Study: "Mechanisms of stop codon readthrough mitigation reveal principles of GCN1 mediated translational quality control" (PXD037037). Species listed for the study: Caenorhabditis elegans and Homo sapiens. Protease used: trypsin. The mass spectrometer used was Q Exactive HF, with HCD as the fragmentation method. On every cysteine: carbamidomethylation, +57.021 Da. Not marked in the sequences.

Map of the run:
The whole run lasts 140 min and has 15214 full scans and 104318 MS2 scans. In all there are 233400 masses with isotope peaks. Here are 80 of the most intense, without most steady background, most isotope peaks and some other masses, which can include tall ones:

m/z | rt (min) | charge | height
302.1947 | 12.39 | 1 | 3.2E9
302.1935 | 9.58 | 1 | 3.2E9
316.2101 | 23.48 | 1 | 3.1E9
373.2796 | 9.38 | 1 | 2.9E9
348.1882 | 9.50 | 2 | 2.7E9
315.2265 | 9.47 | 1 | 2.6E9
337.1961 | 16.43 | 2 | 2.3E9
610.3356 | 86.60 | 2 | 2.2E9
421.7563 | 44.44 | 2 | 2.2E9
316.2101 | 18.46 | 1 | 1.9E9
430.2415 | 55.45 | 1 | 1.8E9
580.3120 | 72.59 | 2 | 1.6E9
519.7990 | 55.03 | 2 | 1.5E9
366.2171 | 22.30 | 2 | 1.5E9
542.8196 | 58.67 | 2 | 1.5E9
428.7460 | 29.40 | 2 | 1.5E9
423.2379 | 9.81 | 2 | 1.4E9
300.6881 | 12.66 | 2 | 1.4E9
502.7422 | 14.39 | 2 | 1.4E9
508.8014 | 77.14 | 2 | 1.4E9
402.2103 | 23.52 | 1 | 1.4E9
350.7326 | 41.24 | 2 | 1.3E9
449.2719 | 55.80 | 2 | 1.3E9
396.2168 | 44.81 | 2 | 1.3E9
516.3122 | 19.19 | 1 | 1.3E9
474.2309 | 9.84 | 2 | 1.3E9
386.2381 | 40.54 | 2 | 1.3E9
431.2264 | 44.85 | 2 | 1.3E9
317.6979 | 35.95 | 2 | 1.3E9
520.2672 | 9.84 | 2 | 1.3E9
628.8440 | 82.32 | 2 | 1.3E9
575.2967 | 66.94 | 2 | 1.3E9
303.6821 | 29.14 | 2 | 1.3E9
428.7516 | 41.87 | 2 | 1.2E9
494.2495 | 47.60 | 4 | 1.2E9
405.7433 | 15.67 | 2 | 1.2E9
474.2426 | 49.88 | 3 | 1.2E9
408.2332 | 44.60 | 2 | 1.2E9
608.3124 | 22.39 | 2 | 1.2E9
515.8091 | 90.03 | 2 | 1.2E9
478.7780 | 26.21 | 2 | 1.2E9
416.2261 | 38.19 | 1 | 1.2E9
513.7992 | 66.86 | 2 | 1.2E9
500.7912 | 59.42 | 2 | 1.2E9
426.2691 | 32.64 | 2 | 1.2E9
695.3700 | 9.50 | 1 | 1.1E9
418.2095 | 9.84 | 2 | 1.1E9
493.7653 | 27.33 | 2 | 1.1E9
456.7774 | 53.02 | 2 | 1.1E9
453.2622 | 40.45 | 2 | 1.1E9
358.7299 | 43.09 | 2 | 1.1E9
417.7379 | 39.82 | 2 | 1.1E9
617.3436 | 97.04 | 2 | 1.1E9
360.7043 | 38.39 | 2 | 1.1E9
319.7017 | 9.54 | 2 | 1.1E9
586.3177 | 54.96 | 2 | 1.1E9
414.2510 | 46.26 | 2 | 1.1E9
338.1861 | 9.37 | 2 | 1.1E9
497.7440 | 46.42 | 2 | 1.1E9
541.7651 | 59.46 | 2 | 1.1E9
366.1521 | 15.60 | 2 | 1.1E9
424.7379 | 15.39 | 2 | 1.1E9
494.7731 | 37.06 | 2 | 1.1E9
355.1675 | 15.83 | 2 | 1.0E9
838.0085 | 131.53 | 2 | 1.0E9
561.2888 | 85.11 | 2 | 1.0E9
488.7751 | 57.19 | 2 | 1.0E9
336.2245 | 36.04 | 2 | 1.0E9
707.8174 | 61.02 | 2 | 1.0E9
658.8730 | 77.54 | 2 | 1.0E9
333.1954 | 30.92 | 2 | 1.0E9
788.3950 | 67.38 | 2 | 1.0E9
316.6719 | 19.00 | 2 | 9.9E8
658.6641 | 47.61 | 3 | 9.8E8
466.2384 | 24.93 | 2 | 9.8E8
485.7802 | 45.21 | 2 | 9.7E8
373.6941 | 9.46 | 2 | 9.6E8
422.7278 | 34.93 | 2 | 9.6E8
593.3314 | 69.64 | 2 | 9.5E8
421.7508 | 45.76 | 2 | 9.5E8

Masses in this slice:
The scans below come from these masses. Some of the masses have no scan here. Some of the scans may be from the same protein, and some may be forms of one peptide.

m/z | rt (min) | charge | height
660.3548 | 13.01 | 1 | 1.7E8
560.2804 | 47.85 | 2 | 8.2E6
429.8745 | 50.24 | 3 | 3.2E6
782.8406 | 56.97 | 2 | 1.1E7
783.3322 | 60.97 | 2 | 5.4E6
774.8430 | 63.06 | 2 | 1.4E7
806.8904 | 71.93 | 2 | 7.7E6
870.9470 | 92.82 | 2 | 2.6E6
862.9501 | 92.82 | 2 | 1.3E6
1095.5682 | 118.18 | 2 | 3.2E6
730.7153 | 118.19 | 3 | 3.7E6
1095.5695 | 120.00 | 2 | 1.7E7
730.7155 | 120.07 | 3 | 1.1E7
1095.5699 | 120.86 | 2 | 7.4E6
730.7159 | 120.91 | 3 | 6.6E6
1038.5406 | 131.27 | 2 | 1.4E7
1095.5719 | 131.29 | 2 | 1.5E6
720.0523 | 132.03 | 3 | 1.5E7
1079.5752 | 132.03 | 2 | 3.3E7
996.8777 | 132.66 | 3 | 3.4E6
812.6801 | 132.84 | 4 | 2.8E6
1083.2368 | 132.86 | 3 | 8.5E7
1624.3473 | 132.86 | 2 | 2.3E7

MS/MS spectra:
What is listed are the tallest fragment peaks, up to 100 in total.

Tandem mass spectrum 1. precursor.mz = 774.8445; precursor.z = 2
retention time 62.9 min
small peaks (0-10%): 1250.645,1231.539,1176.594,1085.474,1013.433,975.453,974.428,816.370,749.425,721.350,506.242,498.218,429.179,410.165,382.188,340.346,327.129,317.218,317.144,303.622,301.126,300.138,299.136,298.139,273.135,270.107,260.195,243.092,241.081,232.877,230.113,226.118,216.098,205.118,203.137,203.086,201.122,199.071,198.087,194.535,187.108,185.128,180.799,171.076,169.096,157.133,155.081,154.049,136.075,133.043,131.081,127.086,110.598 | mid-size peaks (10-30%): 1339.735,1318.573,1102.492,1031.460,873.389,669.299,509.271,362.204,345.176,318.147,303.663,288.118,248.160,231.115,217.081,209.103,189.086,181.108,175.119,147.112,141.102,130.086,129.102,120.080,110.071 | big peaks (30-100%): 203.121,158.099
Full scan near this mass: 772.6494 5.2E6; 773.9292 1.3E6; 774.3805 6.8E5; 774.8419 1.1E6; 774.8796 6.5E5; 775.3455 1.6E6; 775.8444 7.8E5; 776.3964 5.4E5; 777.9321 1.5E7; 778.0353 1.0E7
Marked peaks:
y1+ +K 147.11
y2+ +T 248.16
y3+ +N 362.20
y4+ +F 509.27
y5+ +C 669.30
y6+ +F 816.37
y7+ +G 873.39
y8+ +T 974.43
y9+ +G 1031.46
y10+ +A 1102.49
y11+ +E 1231.54
y12+ +S 1318.57
b2+ +MV 231.12
b3+ +S 318.15
y1-H2O+ 129.10
y1-NH3+ 130.09
y3-NH3+ 345.18
y9-H2O+ 1013.43
y10-NH3+ 1085.47
b3-H2O+ 300.14
b4-H2O+ 429.18
a2+ 203.12
internal VS-H2O 169.10
internal VS 187.11
internal SE-CO 189.09
internal NT-H2O 198.09
internal SE-H2O 199.07
internal NT 216.10
internal SE 217.08
internal AGT 230.11
internal SEA-H2O 270.11
internal SEA 288.12
imm. F 120.08
imm. C(cam) 133.04
Best candidate: MVSEAGTGFCFNTK
Estimated probability: 99%
Source protein: Large ribosomal subunit protein bL33m (MRPL33, O75394, Homo sapiens)

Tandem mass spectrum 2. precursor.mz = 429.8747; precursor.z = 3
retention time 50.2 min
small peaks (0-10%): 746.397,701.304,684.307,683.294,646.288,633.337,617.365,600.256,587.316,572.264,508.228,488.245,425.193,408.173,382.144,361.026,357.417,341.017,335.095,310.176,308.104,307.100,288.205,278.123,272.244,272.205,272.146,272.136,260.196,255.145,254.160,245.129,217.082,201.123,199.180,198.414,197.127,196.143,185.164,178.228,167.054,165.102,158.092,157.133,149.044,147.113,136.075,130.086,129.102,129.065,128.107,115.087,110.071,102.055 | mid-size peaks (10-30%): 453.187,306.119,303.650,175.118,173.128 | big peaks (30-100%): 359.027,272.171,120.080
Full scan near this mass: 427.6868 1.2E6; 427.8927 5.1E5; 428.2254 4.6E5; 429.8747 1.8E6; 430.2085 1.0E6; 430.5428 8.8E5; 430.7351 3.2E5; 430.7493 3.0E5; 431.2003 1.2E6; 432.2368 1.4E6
Marked peaks:
y1+ +R 175.12
y2+ +P 272.17
y4+ +TD 488.25
y5+ +V 587.32
b3+ +AN[Ammonia-loss]H 306.12
b4+ +F 453.19
b5+ +F 600.26
b6+ +T 701.30
y1-NH3+ 158.09
y2-H2O+ 254.16
y2-NH3+ 255.15
b6-H2O+ 683.29
a3+ 278.12
a4+ 425.19
a5+ 572.26
internal TV-CO 173.13
internal TV 201.12
internal TD 217.08
imm. H 110.07
imm. F 120.08
Best candidate: AN[Ammonia-loss]HFFTVTDPR
Estimated probability: 70%
Source protein: Sideroflexin-1 (SFXN1, Q9H9B4, Homo sapiens), if the peptide is right

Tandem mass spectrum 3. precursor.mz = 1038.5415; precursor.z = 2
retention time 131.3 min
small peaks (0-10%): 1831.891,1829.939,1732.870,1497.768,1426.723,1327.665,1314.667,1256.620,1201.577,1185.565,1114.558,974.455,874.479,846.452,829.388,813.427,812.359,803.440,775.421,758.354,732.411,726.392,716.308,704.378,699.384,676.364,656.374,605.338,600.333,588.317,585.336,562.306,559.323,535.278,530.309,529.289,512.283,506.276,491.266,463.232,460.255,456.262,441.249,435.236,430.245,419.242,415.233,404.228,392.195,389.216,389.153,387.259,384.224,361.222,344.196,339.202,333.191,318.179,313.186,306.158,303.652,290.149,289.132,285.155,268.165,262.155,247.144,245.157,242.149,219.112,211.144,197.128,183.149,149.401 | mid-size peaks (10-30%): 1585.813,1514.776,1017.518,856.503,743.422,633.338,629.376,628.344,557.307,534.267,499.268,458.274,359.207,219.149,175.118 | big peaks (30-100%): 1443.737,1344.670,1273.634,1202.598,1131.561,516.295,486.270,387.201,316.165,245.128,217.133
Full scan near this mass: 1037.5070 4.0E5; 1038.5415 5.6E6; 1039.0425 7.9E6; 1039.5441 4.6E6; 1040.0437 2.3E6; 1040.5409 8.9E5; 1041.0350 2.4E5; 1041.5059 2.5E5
Marked peaks:
y1+ +R 175.12
y2+ +M 306.16
y3+ +L 419.24
y4+ +P 516.30
y5+ +I 629.38
y6+ +N 743.42
y7+ +I 856.50
y9+ +N[Deamidated]C 1131.56
y10+ +A 1202.60
y11+ +A 1273.63
y12+ +A 1344.67
y13+ +V 1443.74
y14+ +A 1514.78
y15+ +A 1585.81
y16+ +F 1732.87
y17+ +P 1829.94
b2+ +FV 247.14
b3+ +P 344.20
b4+ +F 491.27
b5+ +A 562.31
b6+ +A 633.34
b7+ +V 732.41
b8+ +A 803.44
b9+ +A 874.48
y2-NH3+ 289.13
y4-NH3+ 499.27
y6-NH3+ 726.39
y10-NH3+ 1185.57
y11-NH3+ 1256.62
y13-NH3+ 1426.72
a2+ 219.15
internal IP-CO 183.15
internal VP 197.13
internal IP 211.14
internal PF-CO 217.13
internal FA 219.11
internal AAV 242.15
internal PF 245.13
internal FAA 290.15
internal AAVA 313.19
internal PFA 316.17
internal PFAA 387.20
internal FAAV 389.22
internal VPFA 415.23
internal PFAAV 486.27
internal PFAAVA 557.31
Best candidate: FVPFAAVAAAN[Deamidated]CINIPLMR
Estimated probability: 70%
Alternatives: FVPFAAVAAANCIN[Deamidated]IPLMR, probability 5%
Source protein: Sideroflexin-1 (SFXN1, Q9H9B4, Homo sapiens) (or a close relative), if the peptide is right

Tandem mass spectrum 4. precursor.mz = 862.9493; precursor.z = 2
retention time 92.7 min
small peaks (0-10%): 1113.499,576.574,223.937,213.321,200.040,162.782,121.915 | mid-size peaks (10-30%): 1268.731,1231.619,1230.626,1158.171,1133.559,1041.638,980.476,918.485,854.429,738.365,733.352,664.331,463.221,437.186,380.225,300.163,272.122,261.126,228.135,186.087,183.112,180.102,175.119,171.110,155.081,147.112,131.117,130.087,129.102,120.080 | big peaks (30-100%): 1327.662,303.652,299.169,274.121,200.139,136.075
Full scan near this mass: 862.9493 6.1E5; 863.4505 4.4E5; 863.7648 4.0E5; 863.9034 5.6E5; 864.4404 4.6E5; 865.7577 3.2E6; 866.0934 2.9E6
Marked peaks:
y1+ +R 175.12
y5+ 733.35
y9+ 1133.56
y10+ +P 1230.63
y11+ +P 1327.66
y11++ 664.33
b2+ +QG 186.09
b3+ +I 299.17
b4-H2O+ 380.23
parent-NH3++ 854.43
Best candidate: QGIVPPGLTENELW[Oxidation]R
Estimated probability: 70%
Source protein: Sideroflexin-1 (SFXN1, Q9H9B4, Homo sapiens), if the peptide is right

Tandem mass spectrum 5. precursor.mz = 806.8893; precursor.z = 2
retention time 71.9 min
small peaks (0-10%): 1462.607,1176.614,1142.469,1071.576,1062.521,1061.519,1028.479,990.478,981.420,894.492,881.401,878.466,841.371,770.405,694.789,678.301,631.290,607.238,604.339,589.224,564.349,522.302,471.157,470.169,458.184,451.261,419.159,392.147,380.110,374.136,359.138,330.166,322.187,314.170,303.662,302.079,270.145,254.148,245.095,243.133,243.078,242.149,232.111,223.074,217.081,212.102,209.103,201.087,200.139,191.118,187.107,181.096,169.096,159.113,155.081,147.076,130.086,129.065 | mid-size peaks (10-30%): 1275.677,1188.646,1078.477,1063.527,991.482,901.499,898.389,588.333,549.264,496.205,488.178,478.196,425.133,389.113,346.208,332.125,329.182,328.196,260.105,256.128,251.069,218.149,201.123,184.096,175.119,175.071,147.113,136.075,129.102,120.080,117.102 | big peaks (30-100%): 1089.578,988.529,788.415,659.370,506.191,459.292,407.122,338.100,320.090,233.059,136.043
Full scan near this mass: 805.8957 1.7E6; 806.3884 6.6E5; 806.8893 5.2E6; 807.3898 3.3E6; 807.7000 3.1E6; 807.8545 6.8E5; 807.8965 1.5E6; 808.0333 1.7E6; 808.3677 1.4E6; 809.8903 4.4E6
Marked peaks:
y1+ +K 147.11
y2+ +A 218.15
y3+ +Q 346.21
y4+ +L 459.29
y5+ +E 588.33
y6+ +A 659.37
y7+ +E 788.42
y8+ +L 901.50
y9+ +S 988.53
y10+ +T 1089.58
y11+ +V 1188.65
y12+ +S 1275.68
b2+ +SS 175.07
b3+ +M[Dioxidation] 338.10
b4+ +S 425.13
y1-H2O+ 129.10
y1-NH3+ 130.09
y2-H2O+ 200.14
y2-NH3+ 201.12
y3-H2O+ 328.20
y3-NH3+ 329.18
y7-H2O+ 770.41
y10-H2O+ 1071.58
b3-H2O+ 320.09
b4-H2O+ 407.12
b5-H2O+ 506.19
b6-H2O+ 607.24
a2+ 147.08
internal SV-CO 159.11
internal SV-H2O 169.10
internal SV 187.11
internal EA 201.09
internal SM[Dioxidation]-CO 223.07
internal SM[Dioxidation]-H2O 233.06
internal LQ 242.15
internal LE 243.13
internal SM[Dioxidation] 251.07
internal LEA 314.17
internal SLE 330.17
Best candidate: SSM[Dioxidation]SVTSLEAELQAK
Estimated probability: 90%
Source protein: Sideroflexin-1 (SFXN1, Q9H9B4, Homo sapiens)

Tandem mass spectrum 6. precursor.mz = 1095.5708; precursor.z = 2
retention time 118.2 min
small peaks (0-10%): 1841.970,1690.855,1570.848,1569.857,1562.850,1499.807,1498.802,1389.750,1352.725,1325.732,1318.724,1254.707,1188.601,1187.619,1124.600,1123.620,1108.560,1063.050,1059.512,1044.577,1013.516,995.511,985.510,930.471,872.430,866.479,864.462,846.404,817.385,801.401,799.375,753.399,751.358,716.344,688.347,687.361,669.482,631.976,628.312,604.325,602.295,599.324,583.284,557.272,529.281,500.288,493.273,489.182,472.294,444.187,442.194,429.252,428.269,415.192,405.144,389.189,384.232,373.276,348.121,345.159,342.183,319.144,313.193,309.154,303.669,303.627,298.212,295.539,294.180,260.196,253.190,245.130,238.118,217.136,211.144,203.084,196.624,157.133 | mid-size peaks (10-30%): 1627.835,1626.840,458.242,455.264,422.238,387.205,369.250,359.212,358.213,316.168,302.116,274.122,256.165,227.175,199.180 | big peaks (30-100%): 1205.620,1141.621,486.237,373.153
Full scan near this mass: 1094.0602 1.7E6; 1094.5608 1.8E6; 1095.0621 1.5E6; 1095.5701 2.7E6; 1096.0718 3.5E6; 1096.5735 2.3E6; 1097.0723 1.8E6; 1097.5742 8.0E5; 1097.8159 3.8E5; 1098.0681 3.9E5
Marked peaks:
y5+ 604.33
y6+ +M[Oxidation] 751.36
y7+ +I 864.46
y9+ +PF 1108.56
y10+ +P 1205.62
y11+ +I 1318.72
y12+ +A 1389.75
y15+ +PGM[Oxidation] 1690.86
b2+ +IL 227.18
b3+ +M 358.21
b4+ +A 429.25
b5+ +A 500.29
b8+ +PGM[Oxidation] 801.40
b9+ +A 872.43
b10+ +I 985.51
y6-CH4SO+ 687.36
y10-CH4SO+ 1141.62
y10-H2O+ 1187.62
y10-NH3+ 1188.60
y11-CH4SO+ 1254.71
a2+ 199.18
a5+ 472.29
internal MAA 274.12
internal PGM[Oxidation] 302.12
internal LMA 316.17
internal PPF 342.18
internal APGM[Oxidation] 373.15
internal LMAA 387.21
internal IPPF 455.26
internal PGM[Oxidation]AI 486.24
internal PPFIM[Oxidation] 602.30
internal PPFIM[Oxidation]N 716.34
Best candidate: ILMAAPGM[Oxidation]AIPPFIM[Oxidation]NTLEK
Estimated probability: 98%
Source protein: Sideroflexin-1 (SFXN1, Q9H9B4, Homo sapiens)

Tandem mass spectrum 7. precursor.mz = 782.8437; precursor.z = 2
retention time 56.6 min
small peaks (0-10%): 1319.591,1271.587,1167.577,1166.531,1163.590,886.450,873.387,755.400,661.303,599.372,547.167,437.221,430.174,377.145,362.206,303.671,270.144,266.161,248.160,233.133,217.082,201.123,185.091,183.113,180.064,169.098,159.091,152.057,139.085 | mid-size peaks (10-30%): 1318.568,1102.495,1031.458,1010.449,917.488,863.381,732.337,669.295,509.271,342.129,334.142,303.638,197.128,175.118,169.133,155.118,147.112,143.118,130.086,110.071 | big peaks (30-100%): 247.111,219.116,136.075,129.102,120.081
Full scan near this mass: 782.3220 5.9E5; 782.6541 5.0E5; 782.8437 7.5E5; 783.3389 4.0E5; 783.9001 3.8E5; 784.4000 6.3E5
Compared with scan 1, this peptide measures about 16.00 Da heavier. The peaks in common include that scan's y2+, y3+, y4+, y5+, y7+, y9+, y10+ and y12+. Moved by the same mass: that scan's b2+ to 247.11, b3+ to 334.14.
Marked peaks:
y1+ +K 147.11
y2+ +T 248.16
y3+ +N 362.21
y4+ +F 509.27
y5+ +C 669.30
y7+ +GF 873.39
y9+ +GT 1031.46
y10+ +A 1102.50
y12+ +SE 1318.57
b2+ +M[Oxidation]V 247.11
b3+ +S 334.14
y1-H2O+ 129.10
y1-NH3+ 130.09
b2-CH4SO+ 183.11
b3-CH4SO+ 270.14
a2+ 219.12
internal SE 217.08
imm. F 120.08
Best candidate: M[Oxidation]VSEAGTGFCFNTK
Estimated probability: 99%
Source protein: Large ribosomal subunit protein bL33m (MRPL33, O75394, Homo sapiens)

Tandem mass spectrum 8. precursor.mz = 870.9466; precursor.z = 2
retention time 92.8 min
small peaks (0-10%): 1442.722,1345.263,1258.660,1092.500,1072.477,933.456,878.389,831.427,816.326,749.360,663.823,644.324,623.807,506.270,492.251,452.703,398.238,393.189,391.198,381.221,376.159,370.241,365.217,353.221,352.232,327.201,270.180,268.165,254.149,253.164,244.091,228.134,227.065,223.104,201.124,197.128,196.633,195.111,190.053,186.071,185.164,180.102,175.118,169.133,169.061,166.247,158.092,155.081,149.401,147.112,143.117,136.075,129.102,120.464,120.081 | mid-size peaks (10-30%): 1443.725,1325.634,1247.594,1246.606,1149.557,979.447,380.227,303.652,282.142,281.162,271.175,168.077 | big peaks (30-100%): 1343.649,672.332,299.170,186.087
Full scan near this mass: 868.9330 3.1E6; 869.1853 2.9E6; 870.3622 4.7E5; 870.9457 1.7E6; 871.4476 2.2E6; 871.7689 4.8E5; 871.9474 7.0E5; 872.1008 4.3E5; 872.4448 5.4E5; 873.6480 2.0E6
Marked peaks:
y1+ +R 175.12
y2+ +W[Dioxidation] 393.19
y3+ +L 506.27
y5+ +NE 749.36
y6+ +E 878.39
y7+ +T 979.45
y9+ +GL 1149.56
y10+ +P 1246.61
y10++ 623.81
y11+ +P 1343.65
y11++ 672.33
y12+ +V 1442.72
b2+ +QG 186.09
b3+ +I 299.17
b4+ +V 398.24
y2-NH3+ 376.16
y11-H2O+ 1325.63
y11-NH3++ 663.82
b2-H2O+ 168.08
b2-NH3+ 169.06
b3-H2O+ 281.16
b3-NH3+ 282.14
b4-H2O+ 380.23
a2+ 158.09
a3+ 271.18
a4+ 370.24
internal PG 155.08
internal VP-CO 169.13
internal PP 195.11
internal VP 197.13
internal EN 244.09
internal PGL 268.17
internal GIV 270.18
internal PPGL 365.22
y12+ isotope 1443.73
Best candidate: QGIVPPGLTENELW[Dioxidation]R
Estimated probability: 90%
Source protein: Sideroflexin-1 (SFXN1, Q9H9B4, Homo sapiens)

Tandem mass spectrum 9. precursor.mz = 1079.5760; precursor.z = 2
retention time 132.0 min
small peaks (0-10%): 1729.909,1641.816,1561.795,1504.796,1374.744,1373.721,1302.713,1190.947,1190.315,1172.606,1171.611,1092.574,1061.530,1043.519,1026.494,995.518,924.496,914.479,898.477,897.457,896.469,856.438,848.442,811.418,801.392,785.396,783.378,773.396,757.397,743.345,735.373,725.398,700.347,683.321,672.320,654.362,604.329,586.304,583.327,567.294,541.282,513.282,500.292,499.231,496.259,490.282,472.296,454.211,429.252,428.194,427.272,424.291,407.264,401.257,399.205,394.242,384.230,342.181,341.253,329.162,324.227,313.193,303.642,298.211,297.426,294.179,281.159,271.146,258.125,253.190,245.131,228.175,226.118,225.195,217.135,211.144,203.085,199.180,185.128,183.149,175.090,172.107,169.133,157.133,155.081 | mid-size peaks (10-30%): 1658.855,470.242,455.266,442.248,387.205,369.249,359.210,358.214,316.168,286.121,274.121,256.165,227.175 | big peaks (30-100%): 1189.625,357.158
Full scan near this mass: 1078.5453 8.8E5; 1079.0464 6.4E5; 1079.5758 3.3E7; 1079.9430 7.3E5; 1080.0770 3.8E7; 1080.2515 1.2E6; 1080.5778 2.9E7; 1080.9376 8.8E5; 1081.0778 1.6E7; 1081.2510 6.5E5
Against scan 6, the neutral mass is about 31.99 Da lighter. The peaks in common include scan 6's b2+, b3+, b4+, b5+ and y5+. Shifted by that mass: that scan's y15+ to 1658.86.
Marked peaks:
y4+ 490.28
y5+ +N 604.33
y6+ +M 735.37
y7+ +I 848.44
y8+ +F 995.52
y9+ +P 1092.57
y10+ +P 1189.63
y11+ +I 1302.71
y13+ +MA 1504.80
y14+ +G 1561.80
y15+ +P 1658.86
y16+ +A 1729.91
b2+ +IL 227.18
b3+ +M 358.21
b4+ +A 429.25
b5+ +A 500.29
b7+ +PG 654.36
b8+ +M 785.40
b9+ +A 856.44
y10-H2O+ 1171.61
y10-NH3+ 1172.61
y10-H2O++ 586.30
y15-NH3+ 1641.82
a2+ 199.18
a4+ 401.26
a5+ 472.30
internal APG 226.12
internal MAA 274.12
internal PGM 286.12
internal LMA 316.17
internal PPF 342.18
internal APGM 357.16
internal LMAA 387.21
internal IPPF 455.27
internal PGMAI 470.24
internal PGMAIP 567.29
internal PPFIMN 700.35
Best candidate: ILMAAPGMAIPPFIMNTLEK
Estimated probability: 99%
Source protein: Sideroflexin-1 (SFXN1, Q9H9B4, Homo sapiens)

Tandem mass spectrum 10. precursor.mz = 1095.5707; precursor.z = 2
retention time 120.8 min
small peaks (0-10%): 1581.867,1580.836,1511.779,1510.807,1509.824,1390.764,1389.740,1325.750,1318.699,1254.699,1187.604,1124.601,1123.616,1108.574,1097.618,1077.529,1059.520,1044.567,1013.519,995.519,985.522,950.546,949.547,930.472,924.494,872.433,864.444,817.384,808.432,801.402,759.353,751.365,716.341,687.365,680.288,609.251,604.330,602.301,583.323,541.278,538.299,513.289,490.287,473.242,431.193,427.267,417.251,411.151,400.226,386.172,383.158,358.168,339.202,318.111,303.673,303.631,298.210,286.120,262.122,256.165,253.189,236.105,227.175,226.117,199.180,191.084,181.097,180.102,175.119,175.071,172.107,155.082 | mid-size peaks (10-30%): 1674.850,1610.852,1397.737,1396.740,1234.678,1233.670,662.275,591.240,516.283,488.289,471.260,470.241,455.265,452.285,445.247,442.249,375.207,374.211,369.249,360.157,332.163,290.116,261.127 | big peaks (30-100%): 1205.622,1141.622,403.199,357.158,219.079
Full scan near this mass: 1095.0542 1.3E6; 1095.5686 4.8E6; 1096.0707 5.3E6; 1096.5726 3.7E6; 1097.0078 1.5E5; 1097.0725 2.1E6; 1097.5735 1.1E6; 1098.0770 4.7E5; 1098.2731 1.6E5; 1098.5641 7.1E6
Same precursor as scan 6, but 3 min later. A modification may sit on another residue here, which would move the fragments between the two sites. Shared peaks include scan 6's b10+, y5+, y6+, y7+, y9+, y10+, y11+ and y12+.
Marked peaks:
y4+ 490.29
y5+ +N 604.33
y6+ +M[Oxidation] 751.37
y7+ +I 864.44
y9+ +PF 1108.57
y10+ +P 1205.62
y11+ +I 1318.70
y12+ +A 1389.74
y15+ +PGM 1674.85
b2+ +IL 227.18
b3+ +M[Oxidation] 374.21
b4+ +A 445.25
b5+ +A 516.28
b8+ +PGM 801.40
b9+ +A 872.43
b10+ +I 985.52
y6-CH4SO+ 687.37
y9-CH4SO+ 1044.57
y10-CH4SO+ 1141.62
y10-H2O+ 1187.60
y12-CH4SO+ 1325.75
y15-CH4SO+ 1610.85
b5-CH4SO+ 452.29
b9-CH4SO+ 808.43
a2+ 199.18
a4+ 417.25
a5+ 488.29
internal APG 226.12
internal PGM 286.12
internal M[Oxidation]AA 290.12
internal LM[Oxidation]A 332.16
internal APGM 357.16
internal LM[Oxidation]AA 403.20
internal IPPF 455.27
internal PGMAI 470.24
internal PPFIM[Oxidation] 602.30
internal PPFIM[Oxidation]N 716.34
Best candidate: ILM[Oxidation]AAPGMAIPPFIM[Oxidation]NTLEK
Estimated probability: 99%
Source protein: Sideroflexin-1 (SFXN1, Q9H9B4, Homo sapiens)

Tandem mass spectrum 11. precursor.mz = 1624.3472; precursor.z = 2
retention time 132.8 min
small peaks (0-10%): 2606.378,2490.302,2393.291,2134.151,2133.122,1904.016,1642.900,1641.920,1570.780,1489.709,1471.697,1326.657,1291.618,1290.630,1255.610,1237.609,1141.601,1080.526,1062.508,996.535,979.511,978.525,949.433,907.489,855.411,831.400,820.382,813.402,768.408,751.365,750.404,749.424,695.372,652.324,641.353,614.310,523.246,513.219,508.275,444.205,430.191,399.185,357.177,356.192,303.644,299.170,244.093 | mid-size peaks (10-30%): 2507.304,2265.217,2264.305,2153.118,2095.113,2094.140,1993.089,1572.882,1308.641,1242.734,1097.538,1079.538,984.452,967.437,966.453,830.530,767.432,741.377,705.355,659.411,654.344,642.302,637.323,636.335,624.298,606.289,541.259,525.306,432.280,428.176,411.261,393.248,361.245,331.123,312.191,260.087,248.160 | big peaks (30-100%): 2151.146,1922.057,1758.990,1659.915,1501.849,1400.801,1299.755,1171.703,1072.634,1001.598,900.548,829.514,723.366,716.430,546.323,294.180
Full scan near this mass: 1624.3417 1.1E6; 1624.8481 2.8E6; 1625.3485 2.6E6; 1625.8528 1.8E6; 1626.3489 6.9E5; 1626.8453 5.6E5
Marked peaks:
y2+ +TK 248.16
y3+ +L 361.25
y4+ +A 432.28
y5+ +N 546.32
y6+ +L 659.41
y7+ +G 716.43
y8+ +L 829.51
y9+ +A 900.55
y10+ +T 1001.60
y11+ +A 1072.63
y12+ +V 1171.70
y13+ +A 1242.73
y14+ +G 1299.76
y15+ +T 1400.80
y16+ +T 1501.85
y17+ +A 1572.88
y18+ +S 1659.92
y19+ +V 1758.99
y20+ +Y 1922.06
y21+ +A 1993.09
y22+ +T 2094.14
y23+ +G 2151.15
y25+ +EL 2393.29
y26+ +N 2507.30
y27+ +V 2606.38
b3+ +SGD 260.09
b4+ +A 331.12
b5+ +P 428.18
b6+ +L 541.26
b7+ +T 642.30
b8+ +V 741.38
b9+ +N 855.41
b10+ +E 984.45
b11+ +L 1097.54
b13+ +GT 1255.61
b14+ +A 1326.66
b15+ +Y 1489.71
y18-H2O+ 1641.92
y18-NH3+ 1642.90
y20-H2O+ 1904.02
y23-H2O+ 2133.12
y23-NH3+ 2134.15
y26-NH3+ 2490.30
b6-H2O+ 523.25
b7-H2O+ 624.30
b8-H2O+ 723.37
b10-H2O+ 966.45
b10-NH3+ 967.44
b11-H2O+ 1079.54
b11-NH3+ 1080.53
b13-H2O+ 1237.61
b14-H2O+ 1308.64
b15-H2O+ 1471.70
b16-H2O+ 1570.78
a7+ 614.31
internal NE 244.09
internal PLT-H2O 294.18
internal LNA 299.17
internal PLT 312.19
internal GLNA 356.19
internal NEL 357.18
internal PLTV 411.26
internal TVNE 444.21
internal PLTVNE 654.34
Best candidate: SGDAPLTVNELGTAYVSATTGAVATALGLNALTK
Estimated probability: 99%
Source protein: Sideroflexin-1 (SFXN1, Q9H9B4, Homo sapiens)

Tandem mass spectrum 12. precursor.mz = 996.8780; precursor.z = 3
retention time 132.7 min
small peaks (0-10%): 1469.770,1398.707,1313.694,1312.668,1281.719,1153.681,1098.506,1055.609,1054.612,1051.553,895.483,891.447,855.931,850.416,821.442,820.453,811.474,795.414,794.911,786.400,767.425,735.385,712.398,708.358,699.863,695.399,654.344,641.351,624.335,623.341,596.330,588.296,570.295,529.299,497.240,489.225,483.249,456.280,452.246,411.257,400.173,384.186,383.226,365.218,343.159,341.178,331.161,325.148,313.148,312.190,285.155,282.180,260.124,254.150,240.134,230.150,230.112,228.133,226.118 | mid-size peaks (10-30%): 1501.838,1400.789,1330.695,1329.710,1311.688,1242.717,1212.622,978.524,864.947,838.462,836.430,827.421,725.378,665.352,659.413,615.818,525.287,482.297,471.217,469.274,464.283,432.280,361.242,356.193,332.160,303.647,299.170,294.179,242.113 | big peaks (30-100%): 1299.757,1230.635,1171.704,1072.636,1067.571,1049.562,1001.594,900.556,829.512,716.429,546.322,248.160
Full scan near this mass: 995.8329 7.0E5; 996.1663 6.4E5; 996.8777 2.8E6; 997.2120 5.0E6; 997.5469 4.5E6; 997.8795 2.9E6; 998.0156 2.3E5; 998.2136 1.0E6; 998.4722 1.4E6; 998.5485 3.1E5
Against scan 11, this peptide measures about 259.07 Da lighter. Recurring here: that scan's y8+, y9+, y10+, y11+, y12+, y14+, y15+ and y16+. Moved by the same mass: that scan's b7+ to 383.23 (b4+ here), b8+ to 482.30 (b5+ here), b9+ to 596.33 (b6+ here), b10+ to 725.38 (b7+ here), b11+ to 838.46 (b8+ here).
Marked peaks:
y2+ +TK 248.16
y3+ +L 361.24
y4+ +A 432.28
y5+ +N 546.32
y6+ +L 659.41
y7+ +G 716.43
y8+ +L 829.51
y9+ +A 900.56
y10+ +T 1001.59
y11+ +A 1072.64
y12+ +V 1171.70
y14+ +GA 1299.76
y15+ +T 1400.79
y16+ +T 1501.84
b3+ +APL 282.18
b4+ +T 383.23
b5+ +V 482.30
b6+ +N 596.33
b7+ +E 725.38
b8+ +L 838.46
b9+ +G 895.48
b11+ +TA 1067.57
b12+ +Y 1230.64
b13+ +V 1329.71
y2-H2O+ 230.15
y5-NH3+ 529.30
y11-H2O+ 1054.61
y11-NH3+ 1055.61
y12-H2O+ 1153.68
b4-H2O+ 365.22
b5-H2O+ 464.28
b7-NH3+ 708.36
b8-H2O+ 820.45
b8-NH3+ 821.44
b10-H2O+ 978.52
b11-H2O+ 1049.56
b12-H2O+ 1212.62
b13-H2O+ 1311.69
b13-NH3+ 1312.67
b14-H2O+ 1398.71
b15-H2O+ 1469.77
internal LN 228.13
internal GTA 230.11
internal SAT-H2O 242.11
internal SAT 260.12
internal GLN 285.16
internal PLT-H2O 294.18
internal LNA 299.17
internal PLT 312.19
internal VNE-H2O 325.15
internal ATTG 331.16
internal VNE 343.16
internal GLNA 356.19
internal PLTV 411.26
internal PLTVNE 654.34
Best candidate: APLTVNELGTAYVSATTGAVATALGLNALTK
Estimated probability: 99%
Source protein: Sideroflexin-1 (SFXN1, Q9H9B4, Homo sapiens)

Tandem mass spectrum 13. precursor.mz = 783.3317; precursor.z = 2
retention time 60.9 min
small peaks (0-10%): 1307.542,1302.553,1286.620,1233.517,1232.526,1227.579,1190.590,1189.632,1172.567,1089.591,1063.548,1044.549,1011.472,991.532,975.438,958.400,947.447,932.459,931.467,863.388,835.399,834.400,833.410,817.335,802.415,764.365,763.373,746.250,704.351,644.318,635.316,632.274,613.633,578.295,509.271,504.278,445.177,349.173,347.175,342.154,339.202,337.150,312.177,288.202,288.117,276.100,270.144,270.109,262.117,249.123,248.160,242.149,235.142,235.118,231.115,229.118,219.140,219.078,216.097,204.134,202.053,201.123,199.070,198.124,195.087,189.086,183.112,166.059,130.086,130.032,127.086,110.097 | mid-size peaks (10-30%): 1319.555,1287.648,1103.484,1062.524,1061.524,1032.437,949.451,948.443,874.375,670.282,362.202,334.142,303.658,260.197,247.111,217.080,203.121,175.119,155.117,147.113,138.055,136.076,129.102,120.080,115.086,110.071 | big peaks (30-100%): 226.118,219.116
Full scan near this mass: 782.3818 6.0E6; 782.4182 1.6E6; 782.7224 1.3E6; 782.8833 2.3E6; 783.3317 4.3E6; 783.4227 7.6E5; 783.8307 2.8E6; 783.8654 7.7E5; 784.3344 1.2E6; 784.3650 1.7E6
Marked peaks: none made
Best candidate: no peptide assigned

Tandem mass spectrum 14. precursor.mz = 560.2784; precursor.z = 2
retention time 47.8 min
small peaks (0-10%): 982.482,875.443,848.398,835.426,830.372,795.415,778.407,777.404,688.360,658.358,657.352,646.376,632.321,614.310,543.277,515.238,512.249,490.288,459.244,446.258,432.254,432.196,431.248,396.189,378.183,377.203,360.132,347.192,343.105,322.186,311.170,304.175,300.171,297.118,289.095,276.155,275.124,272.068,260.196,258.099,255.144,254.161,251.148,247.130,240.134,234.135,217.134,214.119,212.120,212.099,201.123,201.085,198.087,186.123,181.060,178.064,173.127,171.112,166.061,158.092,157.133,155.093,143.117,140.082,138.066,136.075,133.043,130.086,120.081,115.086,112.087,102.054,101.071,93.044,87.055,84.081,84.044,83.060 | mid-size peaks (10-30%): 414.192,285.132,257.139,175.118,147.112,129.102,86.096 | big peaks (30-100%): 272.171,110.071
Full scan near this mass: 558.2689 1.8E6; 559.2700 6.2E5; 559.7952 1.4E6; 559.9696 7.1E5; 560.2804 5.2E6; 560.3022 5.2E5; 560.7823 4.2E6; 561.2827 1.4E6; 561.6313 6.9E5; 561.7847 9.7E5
Marked peaks:
y1+ +R 175.12
y2+ +P 272.17
y6+ 688.36
y7+ +F 835.43
y8+ +F 982.48
b2+ +HF 285.13
b3+ +F 432.20
b5+ +TV 632.32
b7+ +TD 848.40
y1-NH3+ 158.09
y2-H2O+ 254.16
y2-NH3+ 255.14
b3-H2O+ 414.19
b4-H2O+ 515.24
b5-H2O+ 614.31
b7-H2O+ 830.37
a2+ 257.14
internal TV-CO 173.13
internal TV 201.12
internal FFT-H2O 378.18
internal FFT 396.19
imm. H 110.07
imm. R-NH3 112.09
imm. F 120.08
Best candidate: HFFTVTDPR
Estimated probability: 90%
Source protein: Sideroflexin-1 (SFXN1, Q9H9B4, Homo sapiens) (or a close relative)

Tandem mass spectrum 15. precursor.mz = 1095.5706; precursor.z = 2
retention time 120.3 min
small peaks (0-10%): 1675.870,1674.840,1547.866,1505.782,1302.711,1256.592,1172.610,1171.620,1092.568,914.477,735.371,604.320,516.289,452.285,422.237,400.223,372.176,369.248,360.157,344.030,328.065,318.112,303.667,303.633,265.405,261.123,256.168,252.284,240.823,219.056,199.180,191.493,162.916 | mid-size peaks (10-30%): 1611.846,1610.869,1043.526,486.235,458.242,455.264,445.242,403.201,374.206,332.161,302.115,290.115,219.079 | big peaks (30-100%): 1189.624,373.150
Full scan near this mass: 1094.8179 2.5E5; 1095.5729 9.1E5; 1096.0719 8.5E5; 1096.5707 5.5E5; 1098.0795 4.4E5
The same precursor as scan 10. A modification may sit on another residue here, which would move the fragments between the two sites. The peaks in common include that scan's b3+, b4+, b5+, y5+ and y15+.
Marked peaks:
y5+ 604.32
y6+ +M 735.37
y9+ +PFI 1092.57
y10+ +P 1189.62
y11+ +I 1302.71
y15+ 1674.84
b3+ +ILM[Oxidation] 374.21
b4+ +A 445.24
b5+ +A 516.29
y10-H2O+ 1171.62
y10-NH3+ 1172.61
b5-CH4SO+ 452.29
a2+ 199.18
internal M[Oxidation]AA 290.12
internal PGM[Oxidation] 302.12
internal LM[Oxidation]A 332.16
internal APGM[Oxidation] 373.15
internal LM[Oxidation]AA 403.20
internal IPPF 455.26
internal PGM[Oxidation]AI 486.24
Best candidate: ILM[Oxidation]AAPGM[Oxidation]AIPPFIMNTLEK
Estimated probability: 90%
Source protein: Sideroflexin-1 (SFXN1, Q9H9B4, Homo sapiens)

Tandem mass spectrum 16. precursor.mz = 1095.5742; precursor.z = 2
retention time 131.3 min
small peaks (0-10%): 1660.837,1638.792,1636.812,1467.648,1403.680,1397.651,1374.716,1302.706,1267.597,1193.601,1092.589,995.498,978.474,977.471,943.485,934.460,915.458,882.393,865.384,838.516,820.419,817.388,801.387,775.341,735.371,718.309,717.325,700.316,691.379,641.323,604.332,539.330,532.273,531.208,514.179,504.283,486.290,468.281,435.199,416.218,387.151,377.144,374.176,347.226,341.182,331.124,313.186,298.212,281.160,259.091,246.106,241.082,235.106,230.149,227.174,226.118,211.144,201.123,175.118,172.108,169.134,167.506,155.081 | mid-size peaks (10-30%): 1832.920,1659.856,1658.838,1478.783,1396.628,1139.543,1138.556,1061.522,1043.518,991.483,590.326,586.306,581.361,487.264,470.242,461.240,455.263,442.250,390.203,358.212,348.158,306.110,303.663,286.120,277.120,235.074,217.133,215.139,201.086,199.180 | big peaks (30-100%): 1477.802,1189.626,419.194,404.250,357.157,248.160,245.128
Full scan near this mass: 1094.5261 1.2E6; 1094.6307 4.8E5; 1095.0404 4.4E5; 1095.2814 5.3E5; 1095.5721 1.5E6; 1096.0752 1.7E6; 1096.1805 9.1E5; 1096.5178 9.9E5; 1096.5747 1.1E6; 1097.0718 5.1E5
Relative to scan 9, the neutral mass is about 32.00 Da heavier. Recurring here: that scan's b2+, y5+, y6+, y8+, y9+, y10+, y11+ and y15+. Moved by the same mass: that scan's b3+ to 390.20, b4+ to 461.24, b8+ to 817.39.
Marked peaks:
y5+ 604.33
y6+ +M 735.37
y8+ +FI 995.50
y9+ +P 1092.59
y10+ +P 1189.63
y11+ +I 1302.71
y15+ 1658.84
b2+ +IL 227.17
b3+ +M[Dioxidation] 390.20
b4+ +A 461.24
b5+ +A 532.27
b8+ +PGM 817.39
y8-NH3+ 978.47
y10-H2O++ 586.31
a2+ 199.18
a5+ 504.28
Best candidate: ILM[Dioxidation]AAPGMAIPPFIMNTLEK
Estimated probability: 80%
Source protein: Sideroflexin-1 (SFXN1, Q9H9B4, Homo sapiens), if the peptide is right

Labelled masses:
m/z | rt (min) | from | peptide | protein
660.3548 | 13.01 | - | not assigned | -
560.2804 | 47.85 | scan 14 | HFFTVTDPR | SFXN1 (or a close relative)
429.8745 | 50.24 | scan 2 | AN[Ammonia-loss]HFFTVTDPR (uncertain) | SFXN1, if the peptide is right
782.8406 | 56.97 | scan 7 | M[Oxidation]VSEAGTGFCFNTK | MRPL33
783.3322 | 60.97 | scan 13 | not assigned | -
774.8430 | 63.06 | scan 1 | MVSEAGTGFCFNTK | MRPL33
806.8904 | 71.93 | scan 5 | SSM[Dioxidation]SVTSLEAELQAK | SFXN1
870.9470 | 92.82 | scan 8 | QGIVPPGLTENELW[Dioxidation]R | SFXN1
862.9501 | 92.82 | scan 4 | QGIVPPGLTENELW[Oxidation]R (uncertain) | SFXN1, if the peptide is right
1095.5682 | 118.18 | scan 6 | ILMAAPGM[Oxidation]AIPPFIM[Oxidation]NTLEK | SFXN1
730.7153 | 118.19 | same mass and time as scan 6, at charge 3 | ILMAAPGM[Oxidation]AIPPFIM[Oxidation]NTLEK | SFXN1
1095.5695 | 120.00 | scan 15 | ILM[Oxidation]AAPGM[Oxidation]AIPPFIMNTLEK | SFXN1
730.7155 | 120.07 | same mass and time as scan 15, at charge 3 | ILM[Oxidation]AAPGM[Oxidation]AIPPFIMNTLEK | SFXN1
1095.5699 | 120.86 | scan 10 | ILM[Oxidation]AAPGMAIPPFIM[Oxidation]NTLEK | SFXN1
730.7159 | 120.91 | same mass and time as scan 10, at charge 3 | ILM[Oxidation]AAPGMAIPPFIM[Oxidation]NTLEK | SFXN1
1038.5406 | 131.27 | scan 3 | FVPFAAVAAAN[Deamidated]CINIPLMR (uncertain) | SFXN1 (or a close relative), if the peptide is right
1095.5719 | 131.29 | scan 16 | ILM[Dioxidation]AAPGMAIPPFIMNTLEK (uncertain) | SFXN1, if the peptide is right
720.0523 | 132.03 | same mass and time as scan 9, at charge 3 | ILMAAPGMAIPPFIMNTLEK | SFXN1
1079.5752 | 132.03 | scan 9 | ILMAAPGMAIPPFIMNTLEK | SFXN1
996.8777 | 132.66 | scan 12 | APLTVNELGTAYVSATTGAVATALGLNALTK | SFXN1
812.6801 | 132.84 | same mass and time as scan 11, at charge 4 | SGDAPLTVNELGTAYVSATTGAVATALGLNALTK | SFXN1
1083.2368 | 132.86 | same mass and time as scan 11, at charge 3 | SGDAPLTVNELGTAYVSATTGAVATALGLNALTK | SFXN1
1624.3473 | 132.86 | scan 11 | SGDAPLTVNELGTAYVSATTGAVATALGLNALTK | SFXN1

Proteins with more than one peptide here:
- Scans 5, 6, 8, 9, 10, 11, 12, 14 and 15: 6 peptides of Sideroflexin-1 (SFXN1, Q9H9B4, Homo sapiens). These scans cover residues 27-35, 56-70, 137-170, 234-253 and 291-305 of its 322 residues. 1 of the peptides could also come from a close relative. Scans 2, 3, 4 and 16 may belong here too.